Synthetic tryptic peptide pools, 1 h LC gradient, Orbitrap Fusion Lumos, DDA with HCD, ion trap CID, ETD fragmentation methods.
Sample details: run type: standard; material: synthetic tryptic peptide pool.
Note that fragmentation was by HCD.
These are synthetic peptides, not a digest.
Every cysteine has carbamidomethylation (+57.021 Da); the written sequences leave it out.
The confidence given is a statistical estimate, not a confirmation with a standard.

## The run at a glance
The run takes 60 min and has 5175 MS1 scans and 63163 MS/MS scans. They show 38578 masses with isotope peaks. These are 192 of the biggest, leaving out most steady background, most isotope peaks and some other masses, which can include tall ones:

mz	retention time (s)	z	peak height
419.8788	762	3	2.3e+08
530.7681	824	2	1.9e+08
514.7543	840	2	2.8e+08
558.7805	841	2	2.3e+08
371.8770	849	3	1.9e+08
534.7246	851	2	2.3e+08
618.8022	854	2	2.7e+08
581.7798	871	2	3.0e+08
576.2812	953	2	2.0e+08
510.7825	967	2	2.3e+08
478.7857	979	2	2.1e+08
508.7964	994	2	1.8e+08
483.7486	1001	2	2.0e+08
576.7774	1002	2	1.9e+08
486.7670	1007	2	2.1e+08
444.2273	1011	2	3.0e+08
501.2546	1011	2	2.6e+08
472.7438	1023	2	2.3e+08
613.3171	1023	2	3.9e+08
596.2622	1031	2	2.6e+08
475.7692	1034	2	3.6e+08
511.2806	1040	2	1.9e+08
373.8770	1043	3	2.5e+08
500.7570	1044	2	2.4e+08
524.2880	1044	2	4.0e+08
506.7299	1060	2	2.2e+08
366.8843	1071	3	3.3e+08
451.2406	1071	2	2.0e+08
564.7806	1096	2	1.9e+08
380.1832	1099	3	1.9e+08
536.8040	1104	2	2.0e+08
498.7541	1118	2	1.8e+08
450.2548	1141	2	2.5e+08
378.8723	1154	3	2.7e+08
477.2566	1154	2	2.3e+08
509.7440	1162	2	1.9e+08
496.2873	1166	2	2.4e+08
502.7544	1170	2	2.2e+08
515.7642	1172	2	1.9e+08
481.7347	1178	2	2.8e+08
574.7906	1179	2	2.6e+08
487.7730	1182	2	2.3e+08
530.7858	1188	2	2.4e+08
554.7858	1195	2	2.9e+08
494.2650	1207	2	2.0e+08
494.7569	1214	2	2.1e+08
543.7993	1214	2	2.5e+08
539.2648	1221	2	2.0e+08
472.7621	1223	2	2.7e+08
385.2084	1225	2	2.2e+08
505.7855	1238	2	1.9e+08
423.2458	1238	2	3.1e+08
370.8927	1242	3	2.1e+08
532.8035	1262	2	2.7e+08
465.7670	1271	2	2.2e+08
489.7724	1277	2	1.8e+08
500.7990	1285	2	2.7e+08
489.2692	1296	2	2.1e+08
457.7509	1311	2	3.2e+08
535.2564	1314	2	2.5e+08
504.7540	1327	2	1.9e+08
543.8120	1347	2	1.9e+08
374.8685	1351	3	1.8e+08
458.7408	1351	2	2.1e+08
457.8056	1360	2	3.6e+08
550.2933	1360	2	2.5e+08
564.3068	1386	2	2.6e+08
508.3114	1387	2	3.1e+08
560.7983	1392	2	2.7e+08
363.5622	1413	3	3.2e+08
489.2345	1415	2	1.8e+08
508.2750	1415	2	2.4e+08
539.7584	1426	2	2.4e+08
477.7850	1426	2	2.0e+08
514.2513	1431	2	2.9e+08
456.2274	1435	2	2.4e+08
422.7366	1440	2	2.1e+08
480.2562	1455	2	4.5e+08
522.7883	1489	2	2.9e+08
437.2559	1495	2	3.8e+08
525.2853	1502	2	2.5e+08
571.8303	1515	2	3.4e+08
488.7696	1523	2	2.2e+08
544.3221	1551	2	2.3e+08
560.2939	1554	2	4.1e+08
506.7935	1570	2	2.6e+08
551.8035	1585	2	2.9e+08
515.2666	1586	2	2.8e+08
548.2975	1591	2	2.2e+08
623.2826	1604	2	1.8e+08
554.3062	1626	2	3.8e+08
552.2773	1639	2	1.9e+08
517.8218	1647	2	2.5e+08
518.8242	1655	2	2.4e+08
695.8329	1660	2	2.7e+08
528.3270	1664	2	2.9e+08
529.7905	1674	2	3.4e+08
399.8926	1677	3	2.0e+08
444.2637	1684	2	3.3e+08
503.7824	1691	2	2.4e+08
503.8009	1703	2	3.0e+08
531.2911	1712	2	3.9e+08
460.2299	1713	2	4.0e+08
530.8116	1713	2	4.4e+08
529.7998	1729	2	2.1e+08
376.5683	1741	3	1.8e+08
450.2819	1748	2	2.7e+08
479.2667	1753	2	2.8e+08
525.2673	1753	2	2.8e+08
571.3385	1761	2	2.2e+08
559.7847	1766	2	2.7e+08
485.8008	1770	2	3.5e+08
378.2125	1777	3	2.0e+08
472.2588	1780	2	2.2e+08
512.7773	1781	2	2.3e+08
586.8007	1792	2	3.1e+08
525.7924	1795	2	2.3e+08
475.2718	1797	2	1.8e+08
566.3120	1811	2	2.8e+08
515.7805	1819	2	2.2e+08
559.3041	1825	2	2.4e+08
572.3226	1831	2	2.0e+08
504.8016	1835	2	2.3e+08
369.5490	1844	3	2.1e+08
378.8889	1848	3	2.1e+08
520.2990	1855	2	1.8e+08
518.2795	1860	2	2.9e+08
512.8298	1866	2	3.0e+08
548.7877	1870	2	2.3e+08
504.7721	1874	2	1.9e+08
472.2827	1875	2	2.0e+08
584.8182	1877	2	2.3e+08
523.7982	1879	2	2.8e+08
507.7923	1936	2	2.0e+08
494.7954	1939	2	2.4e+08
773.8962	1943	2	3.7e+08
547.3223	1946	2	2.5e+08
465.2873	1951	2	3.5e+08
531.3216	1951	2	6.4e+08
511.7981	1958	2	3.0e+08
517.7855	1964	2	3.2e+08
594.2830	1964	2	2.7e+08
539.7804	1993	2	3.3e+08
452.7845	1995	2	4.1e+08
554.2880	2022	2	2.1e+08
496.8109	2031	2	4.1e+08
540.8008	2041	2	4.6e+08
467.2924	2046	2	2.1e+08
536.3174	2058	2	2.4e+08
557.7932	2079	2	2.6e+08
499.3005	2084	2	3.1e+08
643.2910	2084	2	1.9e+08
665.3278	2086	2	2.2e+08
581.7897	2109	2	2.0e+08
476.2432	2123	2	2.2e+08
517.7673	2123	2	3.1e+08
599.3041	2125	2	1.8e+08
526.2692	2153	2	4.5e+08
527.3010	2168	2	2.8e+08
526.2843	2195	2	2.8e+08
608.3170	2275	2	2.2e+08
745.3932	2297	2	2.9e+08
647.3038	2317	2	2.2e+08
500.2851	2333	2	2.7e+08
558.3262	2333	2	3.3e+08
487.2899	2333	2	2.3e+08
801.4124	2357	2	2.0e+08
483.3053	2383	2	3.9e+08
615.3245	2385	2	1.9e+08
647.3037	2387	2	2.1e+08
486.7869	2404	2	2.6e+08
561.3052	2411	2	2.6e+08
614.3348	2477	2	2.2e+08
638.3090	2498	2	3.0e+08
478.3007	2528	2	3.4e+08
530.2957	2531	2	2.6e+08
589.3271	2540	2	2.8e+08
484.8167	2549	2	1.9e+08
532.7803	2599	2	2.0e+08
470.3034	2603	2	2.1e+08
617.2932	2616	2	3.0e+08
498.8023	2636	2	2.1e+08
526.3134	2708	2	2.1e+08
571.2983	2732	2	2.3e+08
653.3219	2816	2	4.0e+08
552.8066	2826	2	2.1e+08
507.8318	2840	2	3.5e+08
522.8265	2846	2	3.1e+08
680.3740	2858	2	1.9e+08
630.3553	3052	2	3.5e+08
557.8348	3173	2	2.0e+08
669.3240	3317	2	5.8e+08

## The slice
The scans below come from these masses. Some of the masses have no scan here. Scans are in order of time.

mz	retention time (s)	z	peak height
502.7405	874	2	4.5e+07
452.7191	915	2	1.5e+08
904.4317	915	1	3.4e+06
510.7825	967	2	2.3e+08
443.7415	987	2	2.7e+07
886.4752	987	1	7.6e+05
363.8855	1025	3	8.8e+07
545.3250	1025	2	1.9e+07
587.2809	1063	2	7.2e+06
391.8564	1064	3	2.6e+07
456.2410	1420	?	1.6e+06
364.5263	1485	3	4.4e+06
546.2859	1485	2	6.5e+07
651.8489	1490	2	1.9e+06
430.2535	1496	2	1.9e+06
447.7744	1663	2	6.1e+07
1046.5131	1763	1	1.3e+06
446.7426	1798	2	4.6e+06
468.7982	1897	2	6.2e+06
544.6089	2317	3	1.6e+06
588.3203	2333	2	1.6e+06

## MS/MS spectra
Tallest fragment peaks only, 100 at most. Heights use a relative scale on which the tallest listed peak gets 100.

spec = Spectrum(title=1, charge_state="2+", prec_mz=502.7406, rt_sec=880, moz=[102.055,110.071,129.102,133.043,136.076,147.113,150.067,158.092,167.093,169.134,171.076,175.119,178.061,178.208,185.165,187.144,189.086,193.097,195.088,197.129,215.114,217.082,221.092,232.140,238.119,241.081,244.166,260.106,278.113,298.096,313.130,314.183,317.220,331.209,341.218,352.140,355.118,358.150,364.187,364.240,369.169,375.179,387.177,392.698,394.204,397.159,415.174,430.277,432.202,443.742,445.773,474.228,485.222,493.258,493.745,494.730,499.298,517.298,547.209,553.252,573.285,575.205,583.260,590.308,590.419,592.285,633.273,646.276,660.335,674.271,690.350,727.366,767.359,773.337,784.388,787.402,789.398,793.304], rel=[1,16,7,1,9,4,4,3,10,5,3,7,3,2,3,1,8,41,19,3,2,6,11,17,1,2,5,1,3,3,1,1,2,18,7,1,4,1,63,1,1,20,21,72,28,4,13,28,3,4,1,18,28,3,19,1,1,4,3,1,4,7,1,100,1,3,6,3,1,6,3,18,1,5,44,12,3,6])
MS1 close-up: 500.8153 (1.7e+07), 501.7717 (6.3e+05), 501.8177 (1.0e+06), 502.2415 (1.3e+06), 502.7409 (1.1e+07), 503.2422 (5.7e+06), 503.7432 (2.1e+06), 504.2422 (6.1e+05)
Hits:
- GYGHCVVGR [99%]
Ion assignments:
175.119: y1
232.140: y2
331.209: y3
430.277: y4
590.308: y5
727.366: y6
364.187: y6^2+
784.388: y7
392.698: y7^2+
474.228: y8^2+
221.092: b2
278.113: b3
415.174: b4
575.205: b5
674.271: b6
773.337: b7
387.177: b7^2+
158.092: y1-NH3
215.114: y2-NH3
314.183: y3-NH3
573.285: y5-NH3
767.359: y7-NH3
260.106: b3-H2O
397.159: b4-H2O
193.097: a2
547.209: a5
646.276: a6
167.093: internal-GH-CO
195.088: internal-GH
298.096: internal-HC
355.118: internal-GHC
358.150: internal-YGH
110.071: imm(H)
133.043: imm(C(cam))
136.076: imm(Y)

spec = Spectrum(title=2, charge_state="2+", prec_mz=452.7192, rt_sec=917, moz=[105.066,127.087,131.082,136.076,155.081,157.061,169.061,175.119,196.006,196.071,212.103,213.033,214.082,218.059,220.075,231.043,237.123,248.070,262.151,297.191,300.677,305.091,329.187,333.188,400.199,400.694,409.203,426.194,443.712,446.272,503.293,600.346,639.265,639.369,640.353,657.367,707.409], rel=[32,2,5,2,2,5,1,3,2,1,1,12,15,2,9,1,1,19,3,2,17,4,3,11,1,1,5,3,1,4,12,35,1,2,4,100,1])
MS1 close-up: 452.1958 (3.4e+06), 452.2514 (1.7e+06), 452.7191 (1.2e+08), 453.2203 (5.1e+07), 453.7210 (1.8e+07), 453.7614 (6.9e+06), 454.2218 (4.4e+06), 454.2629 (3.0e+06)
Hits:
- SCGPGLASR [99%]
Ion assignments:
175.119: y1
262.151: y2
333.188: y3
446.272: y4
503.293: y5
600.346: y6
300.677: y6^2+
657.367: y7
329.187: y7^2+
409.203: y8^2+
248.070: b2
305.091: b3
400.199: y8-H2O^2+
400.694: y8-NH3^2+
220.075: a2
443.712: precursor-H2O^2+
127.087: internal-GP-CO
155.081: internal-GP
212.103: internal-GPG
218.059: internal-CG

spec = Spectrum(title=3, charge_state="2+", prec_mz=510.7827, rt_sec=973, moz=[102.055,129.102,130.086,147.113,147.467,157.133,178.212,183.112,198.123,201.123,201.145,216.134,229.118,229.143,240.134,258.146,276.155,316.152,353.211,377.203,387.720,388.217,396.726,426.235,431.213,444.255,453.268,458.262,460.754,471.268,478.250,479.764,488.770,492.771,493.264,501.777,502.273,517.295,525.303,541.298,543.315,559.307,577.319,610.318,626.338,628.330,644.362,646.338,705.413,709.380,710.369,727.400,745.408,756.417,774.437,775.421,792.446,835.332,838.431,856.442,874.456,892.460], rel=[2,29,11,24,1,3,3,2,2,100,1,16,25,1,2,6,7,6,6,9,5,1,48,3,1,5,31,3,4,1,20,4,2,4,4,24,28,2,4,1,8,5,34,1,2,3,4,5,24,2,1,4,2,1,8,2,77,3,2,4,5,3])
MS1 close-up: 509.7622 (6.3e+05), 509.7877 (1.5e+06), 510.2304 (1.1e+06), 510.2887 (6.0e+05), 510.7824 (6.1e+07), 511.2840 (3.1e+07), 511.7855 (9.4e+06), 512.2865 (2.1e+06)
Hits:
- DLSKVTTEK [99%]
Ion assignments:
147.113: y1
276.155: y2
377.203: y3
478.250: y4
577.319: y5
705.413: y6
353.211: y6^2+
792.446: y7
396.726: y7^2+
453.268: y8^2+
229.118: b2
316.152: b3
543.315: b5
644.362: b6
745.408: b7
874.456: b8
129.102: y1-H2O
130.086: y1-NH3
258.146: y2-H2O
559.307: y5-H2O
774.437: y7-H2O
775.421: y7-NH3
387.720: y7-H2O^2+
388.217: y7-NH3^2+
426.235: b4-H2O
525.303: b5-H2O
727.400: b7-H2O
856.442: b8-H2O
201.123: a2
501.777: precursor-H2O^2+
502.273: precursor-NH3^2+
198.123: internal-SK-H2O
216.134: internal-SK
431.213: internal-VTTE
102.055: imm(E)

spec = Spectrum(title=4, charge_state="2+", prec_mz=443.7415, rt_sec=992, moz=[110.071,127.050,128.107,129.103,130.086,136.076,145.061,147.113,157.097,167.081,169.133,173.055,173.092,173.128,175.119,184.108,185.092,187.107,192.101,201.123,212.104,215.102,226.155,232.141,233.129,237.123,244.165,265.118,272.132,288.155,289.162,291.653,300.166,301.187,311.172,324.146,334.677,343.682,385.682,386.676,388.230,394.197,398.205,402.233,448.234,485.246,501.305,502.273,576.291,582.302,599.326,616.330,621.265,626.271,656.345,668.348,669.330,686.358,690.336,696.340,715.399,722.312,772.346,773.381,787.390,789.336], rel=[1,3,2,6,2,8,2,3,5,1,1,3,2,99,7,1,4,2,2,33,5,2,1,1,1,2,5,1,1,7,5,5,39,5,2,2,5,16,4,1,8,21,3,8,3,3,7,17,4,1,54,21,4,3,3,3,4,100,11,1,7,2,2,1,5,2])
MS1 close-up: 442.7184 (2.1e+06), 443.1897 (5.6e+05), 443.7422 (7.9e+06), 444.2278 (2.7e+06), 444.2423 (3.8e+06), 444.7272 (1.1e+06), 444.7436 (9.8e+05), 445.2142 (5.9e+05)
Hits:
- ISSPNVNR [99%]
Ion assignments:
175.119: y1
289.162: y2
388.230: y3
502.273: y4
599.326: y5
300.166: y5^2+
686.358: y6
343.682: y6^2+
201.123: b2
288.155: b3
272.132: y2-NH3
485.246: y4-NH3
582.302: y5-NH3
291.653: y5-NH3^2+
668.348: y6-H2O
669.330: y6-NH3
334.677: y6-H2O^2+
173.128: a2
157.097: internal-SP-CO
167.081: internal-SP-H2O
184.108: internal-PN-CO
185.092: internal-SP
212.104: internal-PN
311.172: internal-PNV
398.205: internal-SPNV

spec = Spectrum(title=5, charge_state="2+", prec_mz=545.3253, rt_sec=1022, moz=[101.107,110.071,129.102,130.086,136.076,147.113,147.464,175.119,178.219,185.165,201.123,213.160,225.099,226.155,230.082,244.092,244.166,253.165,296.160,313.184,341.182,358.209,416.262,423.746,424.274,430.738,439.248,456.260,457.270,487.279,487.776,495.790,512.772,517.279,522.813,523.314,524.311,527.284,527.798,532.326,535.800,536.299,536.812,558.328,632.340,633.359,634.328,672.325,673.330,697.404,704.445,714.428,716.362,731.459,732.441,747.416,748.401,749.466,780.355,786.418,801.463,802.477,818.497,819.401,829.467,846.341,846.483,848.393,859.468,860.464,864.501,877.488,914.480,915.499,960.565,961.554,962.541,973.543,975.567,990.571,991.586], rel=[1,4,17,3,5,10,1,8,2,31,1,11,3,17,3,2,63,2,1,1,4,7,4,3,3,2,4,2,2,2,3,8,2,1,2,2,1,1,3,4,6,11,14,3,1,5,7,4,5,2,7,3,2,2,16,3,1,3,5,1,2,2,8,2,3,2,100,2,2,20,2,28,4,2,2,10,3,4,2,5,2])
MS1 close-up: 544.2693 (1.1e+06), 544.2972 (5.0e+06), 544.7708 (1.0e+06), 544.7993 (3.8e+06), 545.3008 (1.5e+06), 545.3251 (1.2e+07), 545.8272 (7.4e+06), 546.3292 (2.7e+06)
Hits:
- VIYRTVNPK [99%]
Ion assignments:
147.113: y1
244.166: y2
358.209: y3
558.328: y5
714.428: y6
877.488: y7
439.248: y7^2+
990.571: y8
495.790: y8^2+
213.160: b2
532.326: b4
732.441: b6
846.483: b7
423.746: b7^2+
129.102: y1-H2O
130.086: y1-NH3
226.155: y2-H2O
341.182: y3-NH3
697.404: y6-NH3
860.464: y7-NH3
430.738: y7-NH3^2+
973.543: y8-NH3
487.279: y8-NH3^2+
185.165: a2
704.445: a6
818.497: a7
536.812: precursor-NH3^2+
201.123: internal-TV
101.107: imm(K)
136.076: imm(Y)
991.586: y8 iso1
Another precursor seems to contribute: LRADTDLQR/2 at m/z 544.30, with y1 175.119, y3 416.262, b4 456.260, y5 632.340, b6 672.325

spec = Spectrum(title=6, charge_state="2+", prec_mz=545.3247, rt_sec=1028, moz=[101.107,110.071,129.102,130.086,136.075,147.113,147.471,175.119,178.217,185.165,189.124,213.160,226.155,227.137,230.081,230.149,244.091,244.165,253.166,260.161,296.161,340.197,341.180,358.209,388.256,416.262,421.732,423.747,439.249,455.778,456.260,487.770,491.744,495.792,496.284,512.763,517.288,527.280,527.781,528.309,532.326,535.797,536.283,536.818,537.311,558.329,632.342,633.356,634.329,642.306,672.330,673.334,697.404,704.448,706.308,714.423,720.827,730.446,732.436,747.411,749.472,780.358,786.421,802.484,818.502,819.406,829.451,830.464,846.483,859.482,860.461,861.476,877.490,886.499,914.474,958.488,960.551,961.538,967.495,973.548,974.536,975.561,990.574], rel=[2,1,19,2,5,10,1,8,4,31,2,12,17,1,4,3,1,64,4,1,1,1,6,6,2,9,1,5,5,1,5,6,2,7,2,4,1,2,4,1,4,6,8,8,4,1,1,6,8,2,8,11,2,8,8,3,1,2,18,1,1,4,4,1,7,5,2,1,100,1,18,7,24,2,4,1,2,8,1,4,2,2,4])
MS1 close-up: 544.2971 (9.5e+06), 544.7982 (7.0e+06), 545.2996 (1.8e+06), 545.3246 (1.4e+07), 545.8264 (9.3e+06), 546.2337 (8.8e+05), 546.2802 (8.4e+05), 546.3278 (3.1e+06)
The same precursor as scan 5 and at about the same time. Shared peaks include scan 5's y2, y3, y5, y6, y7, y7^2+, y8 and y8^2+.
Hits:
- VIYRTVNPK [99%]
Ion assignments:
147.113: y1
244.165: y2
358.209: y3
558.329: y5
714.423: y6
877.490: y7
439.249: y7^2+
990.574: y8
495.792: y8^2+
213.160: b2
532.326: b4
732.436: b6
846.483: b7
423.747: b7^2+
129.102: y1-H2O
130.086: y1-NH3
226.155: y2-H2O
227.137: y2-NH3
340.197: y3-H2O
341.180: y3-NH3
697.404: y6-NH3
859.482: y7-H2O
860.461: y7-NH3
973.548: y8-NH3
829.451: b7-NH3
185.165: a2
704.448: a6
536.818: precursor-NH3^2+
101.107: imm(K)
136.075: imm(Y)
537.311: precursor-NH3^2+ iso1
830.464: b7-NH3 iso1
861.476: y7-NH3 iso1
974.536: y8-NH3 iso1
Another precursor seems to contribute: LRADTDLQR/2 at m/z 544.30, with y1 175.119, y3 416.262, b4 456.260, y5 632.342, b6 672.330

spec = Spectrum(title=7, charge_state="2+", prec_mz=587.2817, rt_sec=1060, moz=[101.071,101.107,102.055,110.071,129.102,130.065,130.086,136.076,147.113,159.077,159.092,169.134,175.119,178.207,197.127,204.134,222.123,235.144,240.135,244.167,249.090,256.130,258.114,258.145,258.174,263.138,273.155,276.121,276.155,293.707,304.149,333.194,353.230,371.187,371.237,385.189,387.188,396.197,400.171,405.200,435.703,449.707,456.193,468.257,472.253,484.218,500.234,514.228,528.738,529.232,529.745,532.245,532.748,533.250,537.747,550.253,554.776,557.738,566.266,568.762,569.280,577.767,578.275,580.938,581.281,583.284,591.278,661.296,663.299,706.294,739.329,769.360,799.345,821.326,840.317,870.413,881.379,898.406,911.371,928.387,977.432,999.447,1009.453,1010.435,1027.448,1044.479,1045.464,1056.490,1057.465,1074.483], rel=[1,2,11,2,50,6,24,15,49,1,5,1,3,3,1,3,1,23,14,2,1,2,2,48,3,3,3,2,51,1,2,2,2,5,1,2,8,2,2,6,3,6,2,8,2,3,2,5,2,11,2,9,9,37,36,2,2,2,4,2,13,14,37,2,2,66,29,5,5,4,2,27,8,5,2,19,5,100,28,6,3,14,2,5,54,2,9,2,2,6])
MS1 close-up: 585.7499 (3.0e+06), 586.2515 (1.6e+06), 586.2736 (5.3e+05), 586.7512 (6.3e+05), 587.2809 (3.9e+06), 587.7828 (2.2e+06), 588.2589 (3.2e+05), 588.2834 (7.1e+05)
Hits:
- VPRDDWEEK [99%]
Ion assignments:
147.113: y1
276.155: y2
405.200: y3
591.278: y4
821.326: y6
977.432: y7
1074.483: y8
537.747: y8^2+
197.127: b2
353.230: b3
468.257: b4
583.284: b5
769.360: b6
385.189: b6^2+
898.406: b7
449.707: b7^2+
1027.448: b8
514.228: b8^2+
129.102: y1-H2O
130.086: y1-NH3
258.145: y2-H2O
387.188: y3-H2O
1057.465: y8-NH3
528.738: y8-H2O^2+
529.232: y8-NH3^2+
881.379: b7-NH3
169.134: a2
870.413: a7
999.447: a8
578.275: precursor-H2O^2+
484.218: internal-PRDD
799.345: internal-PRDDWE
101.107: imm(K)
102.055: imm(E)
159.092: imm(W)

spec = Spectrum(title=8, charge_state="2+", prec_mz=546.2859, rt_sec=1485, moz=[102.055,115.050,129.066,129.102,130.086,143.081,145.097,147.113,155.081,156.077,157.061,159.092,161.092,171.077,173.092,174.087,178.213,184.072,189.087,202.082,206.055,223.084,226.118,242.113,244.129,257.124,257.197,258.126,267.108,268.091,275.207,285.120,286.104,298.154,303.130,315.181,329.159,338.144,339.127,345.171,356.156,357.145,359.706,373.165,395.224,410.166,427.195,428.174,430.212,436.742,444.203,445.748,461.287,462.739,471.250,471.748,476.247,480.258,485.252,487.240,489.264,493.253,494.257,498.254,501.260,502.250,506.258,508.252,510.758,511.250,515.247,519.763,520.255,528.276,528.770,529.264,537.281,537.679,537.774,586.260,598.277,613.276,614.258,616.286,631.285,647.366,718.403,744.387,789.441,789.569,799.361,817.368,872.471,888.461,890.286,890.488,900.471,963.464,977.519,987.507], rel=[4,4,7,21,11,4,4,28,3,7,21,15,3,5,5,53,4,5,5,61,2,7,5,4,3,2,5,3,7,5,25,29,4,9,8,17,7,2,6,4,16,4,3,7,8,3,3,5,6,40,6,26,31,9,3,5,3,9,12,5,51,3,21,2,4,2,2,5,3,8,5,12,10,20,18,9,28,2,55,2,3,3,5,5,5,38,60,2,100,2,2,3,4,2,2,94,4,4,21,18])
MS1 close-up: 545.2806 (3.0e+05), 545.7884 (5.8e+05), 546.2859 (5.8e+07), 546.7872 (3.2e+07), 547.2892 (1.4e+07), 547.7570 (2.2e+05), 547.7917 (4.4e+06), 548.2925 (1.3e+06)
Hits:
- NSTAAWWKK [99%]
Ion assignments:
147.113: y1
275.207: y2
461.287: y3
647.366: y4
718.403: y5
359.706: y5^2+
789.441: y6
395.224: y6^2+
890.488: y7
445.748: y7^2+
977.519: y8
489.264: y8^2+
202.082: b2
303.130: b3
631.285: b6
817.368: b7
129.102: y1-H2O
130.086: y1-NH3
257.197: y2-H2O
872.471: y7-H2O
436.742: y7-H2O^2+
480.258: y8-H2O^2+
184.072: b2-H2O
285.120: b3-H2O
286.104: b3-NH3
356.156: b4-H2O
357.145: b4-NH3
427.195: b5-H2O
428.174: b5-NH3
613.276: b6-H2O
614.258: b6-NH3
174.087: a2
537.281: precursor-H2O^2+
537.774: precursor-NH3^2+
143.081: internal-AA
145.097: internal-TA-CO
155.081: internal-TA-H2O
161.092: internal-ST-CO
171.077: internal-ST-H2O
173.092: internal-TA
189.087: internal-ST
226.118: internal-TAA-H2O
244.129: internal-TAA
258.126: internal-AW
315.181: internal-WK
329.159: internal-AAW
345.171: internal-WW-CO
373.165: internal-WW
430.212: internal-TAAW
444.203: internal-AWW
501.260: internal-WWK
515.247: internal-AAWW
159.092: imm(W)

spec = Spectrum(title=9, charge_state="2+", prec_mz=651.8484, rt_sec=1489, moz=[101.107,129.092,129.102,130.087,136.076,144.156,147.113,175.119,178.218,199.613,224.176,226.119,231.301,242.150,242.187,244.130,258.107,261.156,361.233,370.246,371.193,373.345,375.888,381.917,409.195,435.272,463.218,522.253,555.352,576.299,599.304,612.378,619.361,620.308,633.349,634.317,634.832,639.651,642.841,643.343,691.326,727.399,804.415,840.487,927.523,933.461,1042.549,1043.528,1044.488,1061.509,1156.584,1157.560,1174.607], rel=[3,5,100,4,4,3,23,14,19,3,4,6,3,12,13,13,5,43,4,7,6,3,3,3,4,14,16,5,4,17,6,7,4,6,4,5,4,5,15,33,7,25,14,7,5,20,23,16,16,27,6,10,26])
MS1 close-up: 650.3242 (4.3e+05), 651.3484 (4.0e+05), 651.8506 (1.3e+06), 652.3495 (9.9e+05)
Hits:
- KLQELDISDNK [99%]
Ion assignments:
147.113: y1
261.156: y2
463.218: y4
576.299: y5
691.326: y6
804.415: y7
933.461: y8
1061.509: y9
1174.607: y10
242.187: b2
370.246: b3
612.378: b5
727.399: b6
840.487: b7
927.523: b8
1042.549: b9
1156.584: b10
129.102: y1-H2O
130.087: y1-NH3
244.130: y2-NH3
1043.528: y9-H2O
1044.488: y9-NH3
522.253: y9-H2O^2+
1157.560: y10-NH3
224.176: b2-H2O
101.107: a1
642.841: precursor-H2O^2+
643.343: precursor-NH3^2+
242.150: internal-LQ
258.107: internal-QE
371.193: internal-LQE

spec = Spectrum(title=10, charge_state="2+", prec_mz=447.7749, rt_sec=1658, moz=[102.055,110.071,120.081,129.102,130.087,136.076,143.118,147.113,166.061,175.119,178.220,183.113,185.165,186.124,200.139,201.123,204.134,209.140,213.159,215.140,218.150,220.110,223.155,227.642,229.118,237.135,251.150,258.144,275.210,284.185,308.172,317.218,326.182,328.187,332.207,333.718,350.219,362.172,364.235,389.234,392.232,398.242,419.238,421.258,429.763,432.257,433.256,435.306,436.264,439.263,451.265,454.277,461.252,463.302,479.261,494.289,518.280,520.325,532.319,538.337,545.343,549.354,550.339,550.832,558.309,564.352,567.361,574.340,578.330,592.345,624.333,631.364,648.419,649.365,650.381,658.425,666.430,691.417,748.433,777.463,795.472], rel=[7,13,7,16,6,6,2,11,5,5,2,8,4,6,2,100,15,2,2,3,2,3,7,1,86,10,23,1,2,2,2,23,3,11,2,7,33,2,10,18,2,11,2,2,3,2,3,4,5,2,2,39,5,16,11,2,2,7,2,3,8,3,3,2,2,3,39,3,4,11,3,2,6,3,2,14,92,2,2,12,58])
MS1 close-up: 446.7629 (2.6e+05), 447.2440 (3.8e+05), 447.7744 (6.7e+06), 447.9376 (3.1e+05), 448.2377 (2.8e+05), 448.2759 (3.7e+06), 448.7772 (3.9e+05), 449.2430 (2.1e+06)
Hits:
- VEVLHLGK [99%]
Ion assignments:
147.113: y1
204.134: y2
317.218: y3
454.277: y4
227.642: y4^2+
567.361: y5
284.185: y5^2+
666.430: y6
333.718: y6^2+
795.472: y7
398.242: y7^2+
229.118: b2
328.187: b3
578.330: b5
691.417: b6
748.433: b7
129.102: y1-H2O
130.087: y1-NH3
186.124: y2-H2O
436.264: y4-H2O
550.339: y5-NH3
777.463: y7-H2O
389.234: y7-H2O^2+
201.123: a2
439.263: precursor-NH3^2+
185.165: internal-VL-CO
213.159: internal-VL
223.155: internal-LH-CO
251.150: internal-LH
308.172: internal-HLG
350.219: internal-VLH
364.235: internal-LHL
421.258: internal-LHLG
463.302: internal-VLHL
479.261: internal-EVLH
102.055: imm(E)
110.071: imm(H)

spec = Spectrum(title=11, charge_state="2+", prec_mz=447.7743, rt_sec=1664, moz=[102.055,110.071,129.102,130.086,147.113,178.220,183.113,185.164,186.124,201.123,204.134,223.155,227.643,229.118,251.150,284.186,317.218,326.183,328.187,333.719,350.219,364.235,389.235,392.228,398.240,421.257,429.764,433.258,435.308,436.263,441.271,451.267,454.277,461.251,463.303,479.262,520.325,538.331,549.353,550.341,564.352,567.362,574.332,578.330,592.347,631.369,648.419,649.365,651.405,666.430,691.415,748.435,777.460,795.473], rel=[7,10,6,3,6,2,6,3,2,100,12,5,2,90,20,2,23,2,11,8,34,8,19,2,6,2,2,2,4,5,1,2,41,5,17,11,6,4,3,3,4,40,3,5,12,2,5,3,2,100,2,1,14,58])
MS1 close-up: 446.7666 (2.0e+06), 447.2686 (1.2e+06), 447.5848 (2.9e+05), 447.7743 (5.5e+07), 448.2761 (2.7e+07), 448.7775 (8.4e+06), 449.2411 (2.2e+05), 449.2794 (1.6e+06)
The same precursor as scan 10 and at about the same time. The peaks in common include that scan's y4, y4^2+, y5, y5^2+, y6, y6^2+, y7 and y7^2+.
Hits:
- VEVLHLGK [99%]
Ion assignments:
147.113: y1
204.134: y2
317.218: y3
454.277: y4
227.643: y4^2+
567.362: y5
284.186: y5^2+
666.430: y6
333.719: y6^2+
795.473: y7
398.240: y7^2+
229.118: b2
328.187: b3
441.271: b4
578.330: b5
691.415: b6
748.435: b7
129.102: y1-H2O
130.086: y1-NH3
186.124: y2-H2O
436.263: y4-H2O
777.460: y7-H2O
389.235: y7-H2O^2+
201.123: a2
550.341: a5
223.155: internal-LH-CO
251.150: internal-LH
350.219: internal-VLH
364.235: internal-LHL
421.257: internal-LHLG
463.303: internal-VLHL
479.262: internal-EVLH
102.055: imm(E)
110.071: imm(H)

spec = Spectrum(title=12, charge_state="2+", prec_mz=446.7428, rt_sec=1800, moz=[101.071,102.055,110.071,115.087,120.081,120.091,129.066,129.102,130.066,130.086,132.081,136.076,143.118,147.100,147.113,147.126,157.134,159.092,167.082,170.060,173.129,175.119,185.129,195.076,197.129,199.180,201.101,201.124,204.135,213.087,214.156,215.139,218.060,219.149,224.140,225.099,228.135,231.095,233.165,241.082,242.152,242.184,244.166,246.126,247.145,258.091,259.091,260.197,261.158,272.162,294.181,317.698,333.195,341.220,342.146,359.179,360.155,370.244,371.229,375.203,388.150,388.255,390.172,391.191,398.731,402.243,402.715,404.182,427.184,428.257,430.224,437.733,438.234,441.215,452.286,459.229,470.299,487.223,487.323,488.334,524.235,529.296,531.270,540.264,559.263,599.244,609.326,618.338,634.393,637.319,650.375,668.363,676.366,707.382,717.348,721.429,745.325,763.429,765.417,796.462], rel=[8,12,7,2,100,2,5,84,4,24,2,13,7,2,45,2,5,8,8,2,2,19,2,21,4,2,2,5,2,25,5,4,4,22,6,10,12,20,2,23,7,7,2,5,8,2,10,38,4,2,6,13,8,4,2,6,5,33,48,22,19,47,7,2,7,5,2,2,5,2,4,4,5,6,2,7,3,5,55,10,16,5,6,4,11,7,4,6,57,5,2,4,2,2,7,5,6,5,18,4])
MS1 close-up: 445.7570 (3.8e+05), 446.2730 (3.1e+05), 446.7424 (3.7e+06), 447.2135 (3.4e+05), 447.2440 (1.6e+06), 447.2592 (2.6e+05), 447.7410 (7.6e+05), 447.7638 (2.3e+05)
Hits: no reliable match

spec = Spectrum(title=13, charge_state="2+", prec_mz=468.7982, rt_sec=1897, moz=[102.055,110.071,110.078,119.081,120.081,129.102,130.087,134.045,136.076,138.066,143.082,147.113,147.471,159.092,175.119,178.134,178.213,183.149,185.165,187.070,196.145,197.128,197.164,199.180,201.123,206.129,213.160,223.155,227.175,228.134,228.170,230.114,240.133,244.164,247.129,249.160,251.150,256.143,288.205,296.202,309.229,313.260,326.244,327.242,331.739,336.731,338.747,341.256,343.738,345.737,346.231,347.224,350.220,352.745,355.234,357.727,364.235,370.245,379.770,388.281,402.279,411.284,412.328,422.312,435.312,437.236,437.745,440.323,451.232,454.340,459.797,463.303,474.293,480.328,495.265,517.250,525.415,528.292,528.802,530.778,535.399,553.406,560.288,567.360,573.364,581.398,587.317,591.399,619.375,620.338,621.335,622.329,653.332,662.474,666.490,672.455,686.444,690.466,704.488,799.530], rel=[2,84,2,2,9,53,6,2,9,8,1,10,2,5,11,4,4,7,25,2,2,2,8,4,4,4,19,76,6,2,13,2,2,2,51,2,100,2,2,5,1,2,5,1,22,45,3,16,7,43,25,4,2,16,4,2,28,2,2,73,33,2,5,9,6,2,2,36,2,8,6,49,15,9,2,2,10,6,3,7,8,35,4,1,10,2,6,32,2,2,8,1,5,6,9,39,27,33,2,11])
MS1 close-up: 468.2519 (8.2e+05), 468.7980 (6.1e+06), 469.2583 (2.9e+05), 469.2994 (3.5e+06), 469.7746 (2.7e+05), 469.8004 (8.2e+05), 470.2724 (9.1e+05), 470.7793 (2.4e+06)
Hits:
- HLLVKVID [99%]
Ion assignments:
134.045: y1
247.129: y2
474.293: y4
573.364: y5
686.444: y6
799.530: y7
251.150: b2
364.235: b3
463.303: b4
591.399: b5
296.202: b5^2+
690.466: b6
345.737: b6^2+
402.279: b7^2+
672.455: b6-H2O
336.731: b6-H2O^2+
223.155: a2
435.312: a4
662.474: a6
459.797: precursor-H2O^2+
185.165: internal-LV-CO
199.180: internal-LL-CO
213.160: internal-LV
227.175: internal-LL
228.170: internal-VK
326.244: internal-LLV
327.242: internal-VKV
341.256: internal-LVK
440.323: internal-LVKV
454.340: internal-LLVK
110.071: imm(H)

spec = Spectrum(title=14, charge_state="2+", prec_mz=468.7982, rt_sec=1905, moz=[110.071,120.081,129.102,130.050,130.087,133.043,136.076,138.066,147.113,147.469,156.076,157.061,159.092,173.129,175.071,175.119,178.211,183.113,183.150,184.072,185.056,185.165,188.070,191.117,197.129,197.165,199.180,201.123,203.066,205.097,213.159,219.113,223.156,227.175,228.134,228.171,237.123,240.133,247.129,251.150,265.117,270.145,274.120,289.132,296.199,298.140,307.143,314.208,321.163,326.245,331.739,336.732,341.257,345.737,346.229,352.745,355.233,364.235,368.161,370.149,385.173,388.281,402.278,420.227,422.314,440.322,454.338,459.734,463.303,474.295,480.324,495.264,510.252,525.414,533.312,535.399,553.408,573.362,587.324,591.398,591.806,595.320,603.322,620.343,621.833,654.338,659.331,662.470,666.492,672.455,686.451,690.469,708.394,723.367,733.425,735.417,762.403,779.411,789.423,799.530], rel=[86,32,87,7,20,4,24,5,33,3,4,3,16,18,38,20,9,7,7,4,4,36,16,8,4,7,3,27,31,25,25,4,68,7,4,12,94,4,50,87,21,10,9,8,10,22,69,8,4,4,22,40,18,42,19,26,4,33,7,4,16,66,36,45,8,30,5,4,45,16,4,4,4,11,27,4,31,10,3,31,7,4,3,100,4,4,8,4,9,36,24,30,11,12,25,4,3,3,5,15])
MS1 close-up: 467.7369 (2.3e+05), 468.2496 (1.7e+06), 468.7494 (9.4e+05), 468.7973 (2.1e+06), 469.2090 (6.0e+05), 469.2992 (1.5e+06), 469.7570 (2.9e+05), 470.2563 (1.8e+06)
The same precursor as scan 13 and at about the same time. The peaks in common include that scan's b6, b6^2+, b7^2+, y2, y4, y5, y6 and y7.
Hits:
- HLLVKVID [99%]
Ion assignments:
247.129: y2
474.295: y4
573.362: y5
686.451: y6
799.530: y7
251.150: b2
364.235: b3
463.303: b4
591.398: b5
690.469: b6
345.737: b6^2+
402.278: b7^2+
672.455: b6-H2O
336.732: b6-H2O^2+
223.156: a2
662.470: a6
326.245: internal-LLV
341.257: internal-LVK
440.322: internal-LVKV
454.338: internal-LLVK
110.071: imm(H)

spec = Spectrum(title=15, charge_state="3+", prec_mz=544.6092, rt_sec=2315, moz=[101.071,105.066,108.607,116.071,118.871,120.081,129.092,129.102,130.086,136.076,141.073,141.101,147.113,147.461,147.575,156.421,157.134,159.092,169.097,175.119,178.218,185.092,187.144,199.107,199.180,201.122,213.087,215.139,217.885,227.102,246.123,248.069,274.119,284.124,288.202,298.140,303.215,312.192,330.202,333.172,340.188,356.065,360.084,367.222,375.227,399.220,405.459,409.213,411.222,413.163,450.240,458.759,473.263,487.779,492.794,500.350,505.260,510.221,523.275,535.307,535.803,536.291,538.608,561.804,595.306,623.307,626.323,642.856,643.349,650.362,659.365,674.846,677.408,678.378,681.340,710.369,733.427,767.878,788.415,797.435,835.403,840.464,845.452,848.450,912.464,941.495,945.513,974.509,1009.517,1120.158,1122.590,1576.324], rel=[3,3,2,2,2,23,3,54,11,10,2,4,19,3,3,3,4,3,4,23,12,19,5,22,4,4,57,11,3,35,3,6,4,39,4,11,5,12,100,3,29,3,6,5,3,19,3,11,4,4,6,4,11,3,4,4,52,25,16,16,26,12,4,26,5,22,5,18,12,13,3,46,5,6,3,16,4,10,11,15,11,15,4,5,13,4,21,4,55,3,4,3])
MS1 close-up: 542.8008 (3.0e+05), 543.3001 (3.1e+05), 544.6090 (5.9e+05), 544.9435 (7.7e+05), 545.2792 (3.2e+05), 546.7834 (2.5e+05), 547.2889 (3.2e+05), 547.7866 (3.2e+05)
Hits:
- PDAPELPDFSM[Oxidation]LKR [99%]
Ion assignments:
175.119: y1
303.215: y2
650.362: y5
797.435: y6
399.220: y6^2+
912.464: y7
1009.517: y8
505.260: y8^2+
1122.590: y9
561.804: y9^2+
626.323: y10^2+
674.846: y11^2+
450.240: y11^3+
710.369: y12^2+
767.878: y13^2+
213.087: b2
284.124: b3
510.221: b5
623.307: b6
733.427: y6-CH4SO
367.222: y6-CH4SO^2+
945.513: y8-CH4SO
473.263: y8-CH4SO^2+
642.856: y11-CH4SO^2+
678.378: y12-CH4SO^2+
185.092: a2
595.306: a6
523.275: precursor-CH4SO^3+
538.608: precursor-H2O^3+
141.101: internal-AP-CO
169.097: internal-AP
199.107: internal-PE-CO
227.102: internal-PE
298.140: internal-APE
340.188: internal-PEL
411.222: internal-APEL
413.163: internal-DAPE
120.081: imm(F)
643.349: y11-CH4SO^2+ iso1

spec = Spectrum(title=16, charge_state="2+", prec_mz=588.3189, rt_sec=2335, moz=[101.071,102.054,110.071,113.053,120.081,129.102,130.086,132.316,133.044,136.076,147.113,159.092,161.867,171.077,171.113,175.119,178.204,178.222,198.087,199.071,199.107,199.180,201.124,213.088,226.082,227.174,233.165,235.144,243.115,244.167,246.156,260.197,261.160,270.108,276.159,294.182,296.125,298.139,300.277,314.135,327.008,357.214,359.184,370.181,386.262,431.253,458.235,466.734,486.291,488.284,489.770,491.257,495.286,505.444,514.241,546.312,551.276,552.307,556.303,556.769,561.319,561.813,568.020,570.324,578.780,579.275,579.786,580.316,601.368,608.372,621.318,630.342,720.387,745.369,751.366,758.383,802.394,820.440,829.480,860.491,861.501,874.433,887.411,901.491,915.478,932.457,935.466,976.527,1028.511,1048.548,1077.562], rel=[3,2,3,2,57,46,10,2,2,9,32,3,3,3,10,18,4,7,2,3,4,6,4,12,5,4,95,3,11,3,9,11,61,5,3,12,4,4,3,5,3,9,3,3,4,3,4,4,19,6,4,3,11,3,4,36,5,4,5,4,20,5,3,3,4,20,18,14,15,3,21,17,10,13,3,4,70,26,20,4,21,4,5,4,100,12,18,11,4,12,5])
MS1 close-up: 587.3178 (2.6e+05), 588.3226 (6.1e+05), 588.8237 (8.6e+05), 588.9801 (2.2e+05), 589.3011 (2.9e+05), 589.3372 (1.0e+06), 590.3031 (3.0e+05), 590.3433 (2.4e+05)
Hits:
- FLLGDGSPEIK [99%]
Ion assignments:
147.113: y1
260.197: y2
486.291: y4
630.342: y6
745.369: y7
802.394: y8
915.478: y9
261.160: b2
129.102: y1-H2O
130.086: y1-NH3
556.303: y5-NH3
233.165: a2
171.113: internal-LG
199.180: internal-LL-CO
227.174: internal-LL
296.125: internal-SPE-H2O
314.135: internal-SPE
102.054: imm(E)
120.081: imm(F)

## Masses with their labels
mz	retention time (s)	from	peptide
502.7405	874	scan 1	GYGHCVVGR
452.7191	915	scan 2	SCGPGLASR
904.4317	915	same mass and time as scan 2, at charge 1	SCGPGLASR
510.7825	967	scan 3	DLSKVTTEK
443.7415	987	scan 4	ISSPNVNR
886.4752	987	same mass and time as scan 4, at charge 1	ISSPNVNR
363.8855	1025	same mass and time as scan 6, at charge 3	VIYRTVNPK
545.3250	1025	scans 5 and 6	VIYRTVNPK
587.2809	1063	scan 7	VPRDDWEEK
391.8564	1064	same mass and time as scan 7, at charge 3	VPRDDWEEK
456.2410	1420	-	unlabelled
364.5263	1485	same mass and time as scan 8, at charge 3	NSTAAWWKK
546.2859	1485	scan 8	NSTAAWWKK
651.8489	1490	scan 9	KLQELDISDNK
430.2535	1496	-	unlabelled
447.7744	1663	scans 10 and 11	VEVLHLGK
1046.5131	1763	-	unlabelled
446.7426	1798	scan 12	unlabelled
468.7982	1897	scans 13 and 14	HLLVKVID
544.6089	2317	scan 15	PDAPELPDFSM[Oxidation]LKR
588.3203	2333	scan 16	FLLGDGSPEIK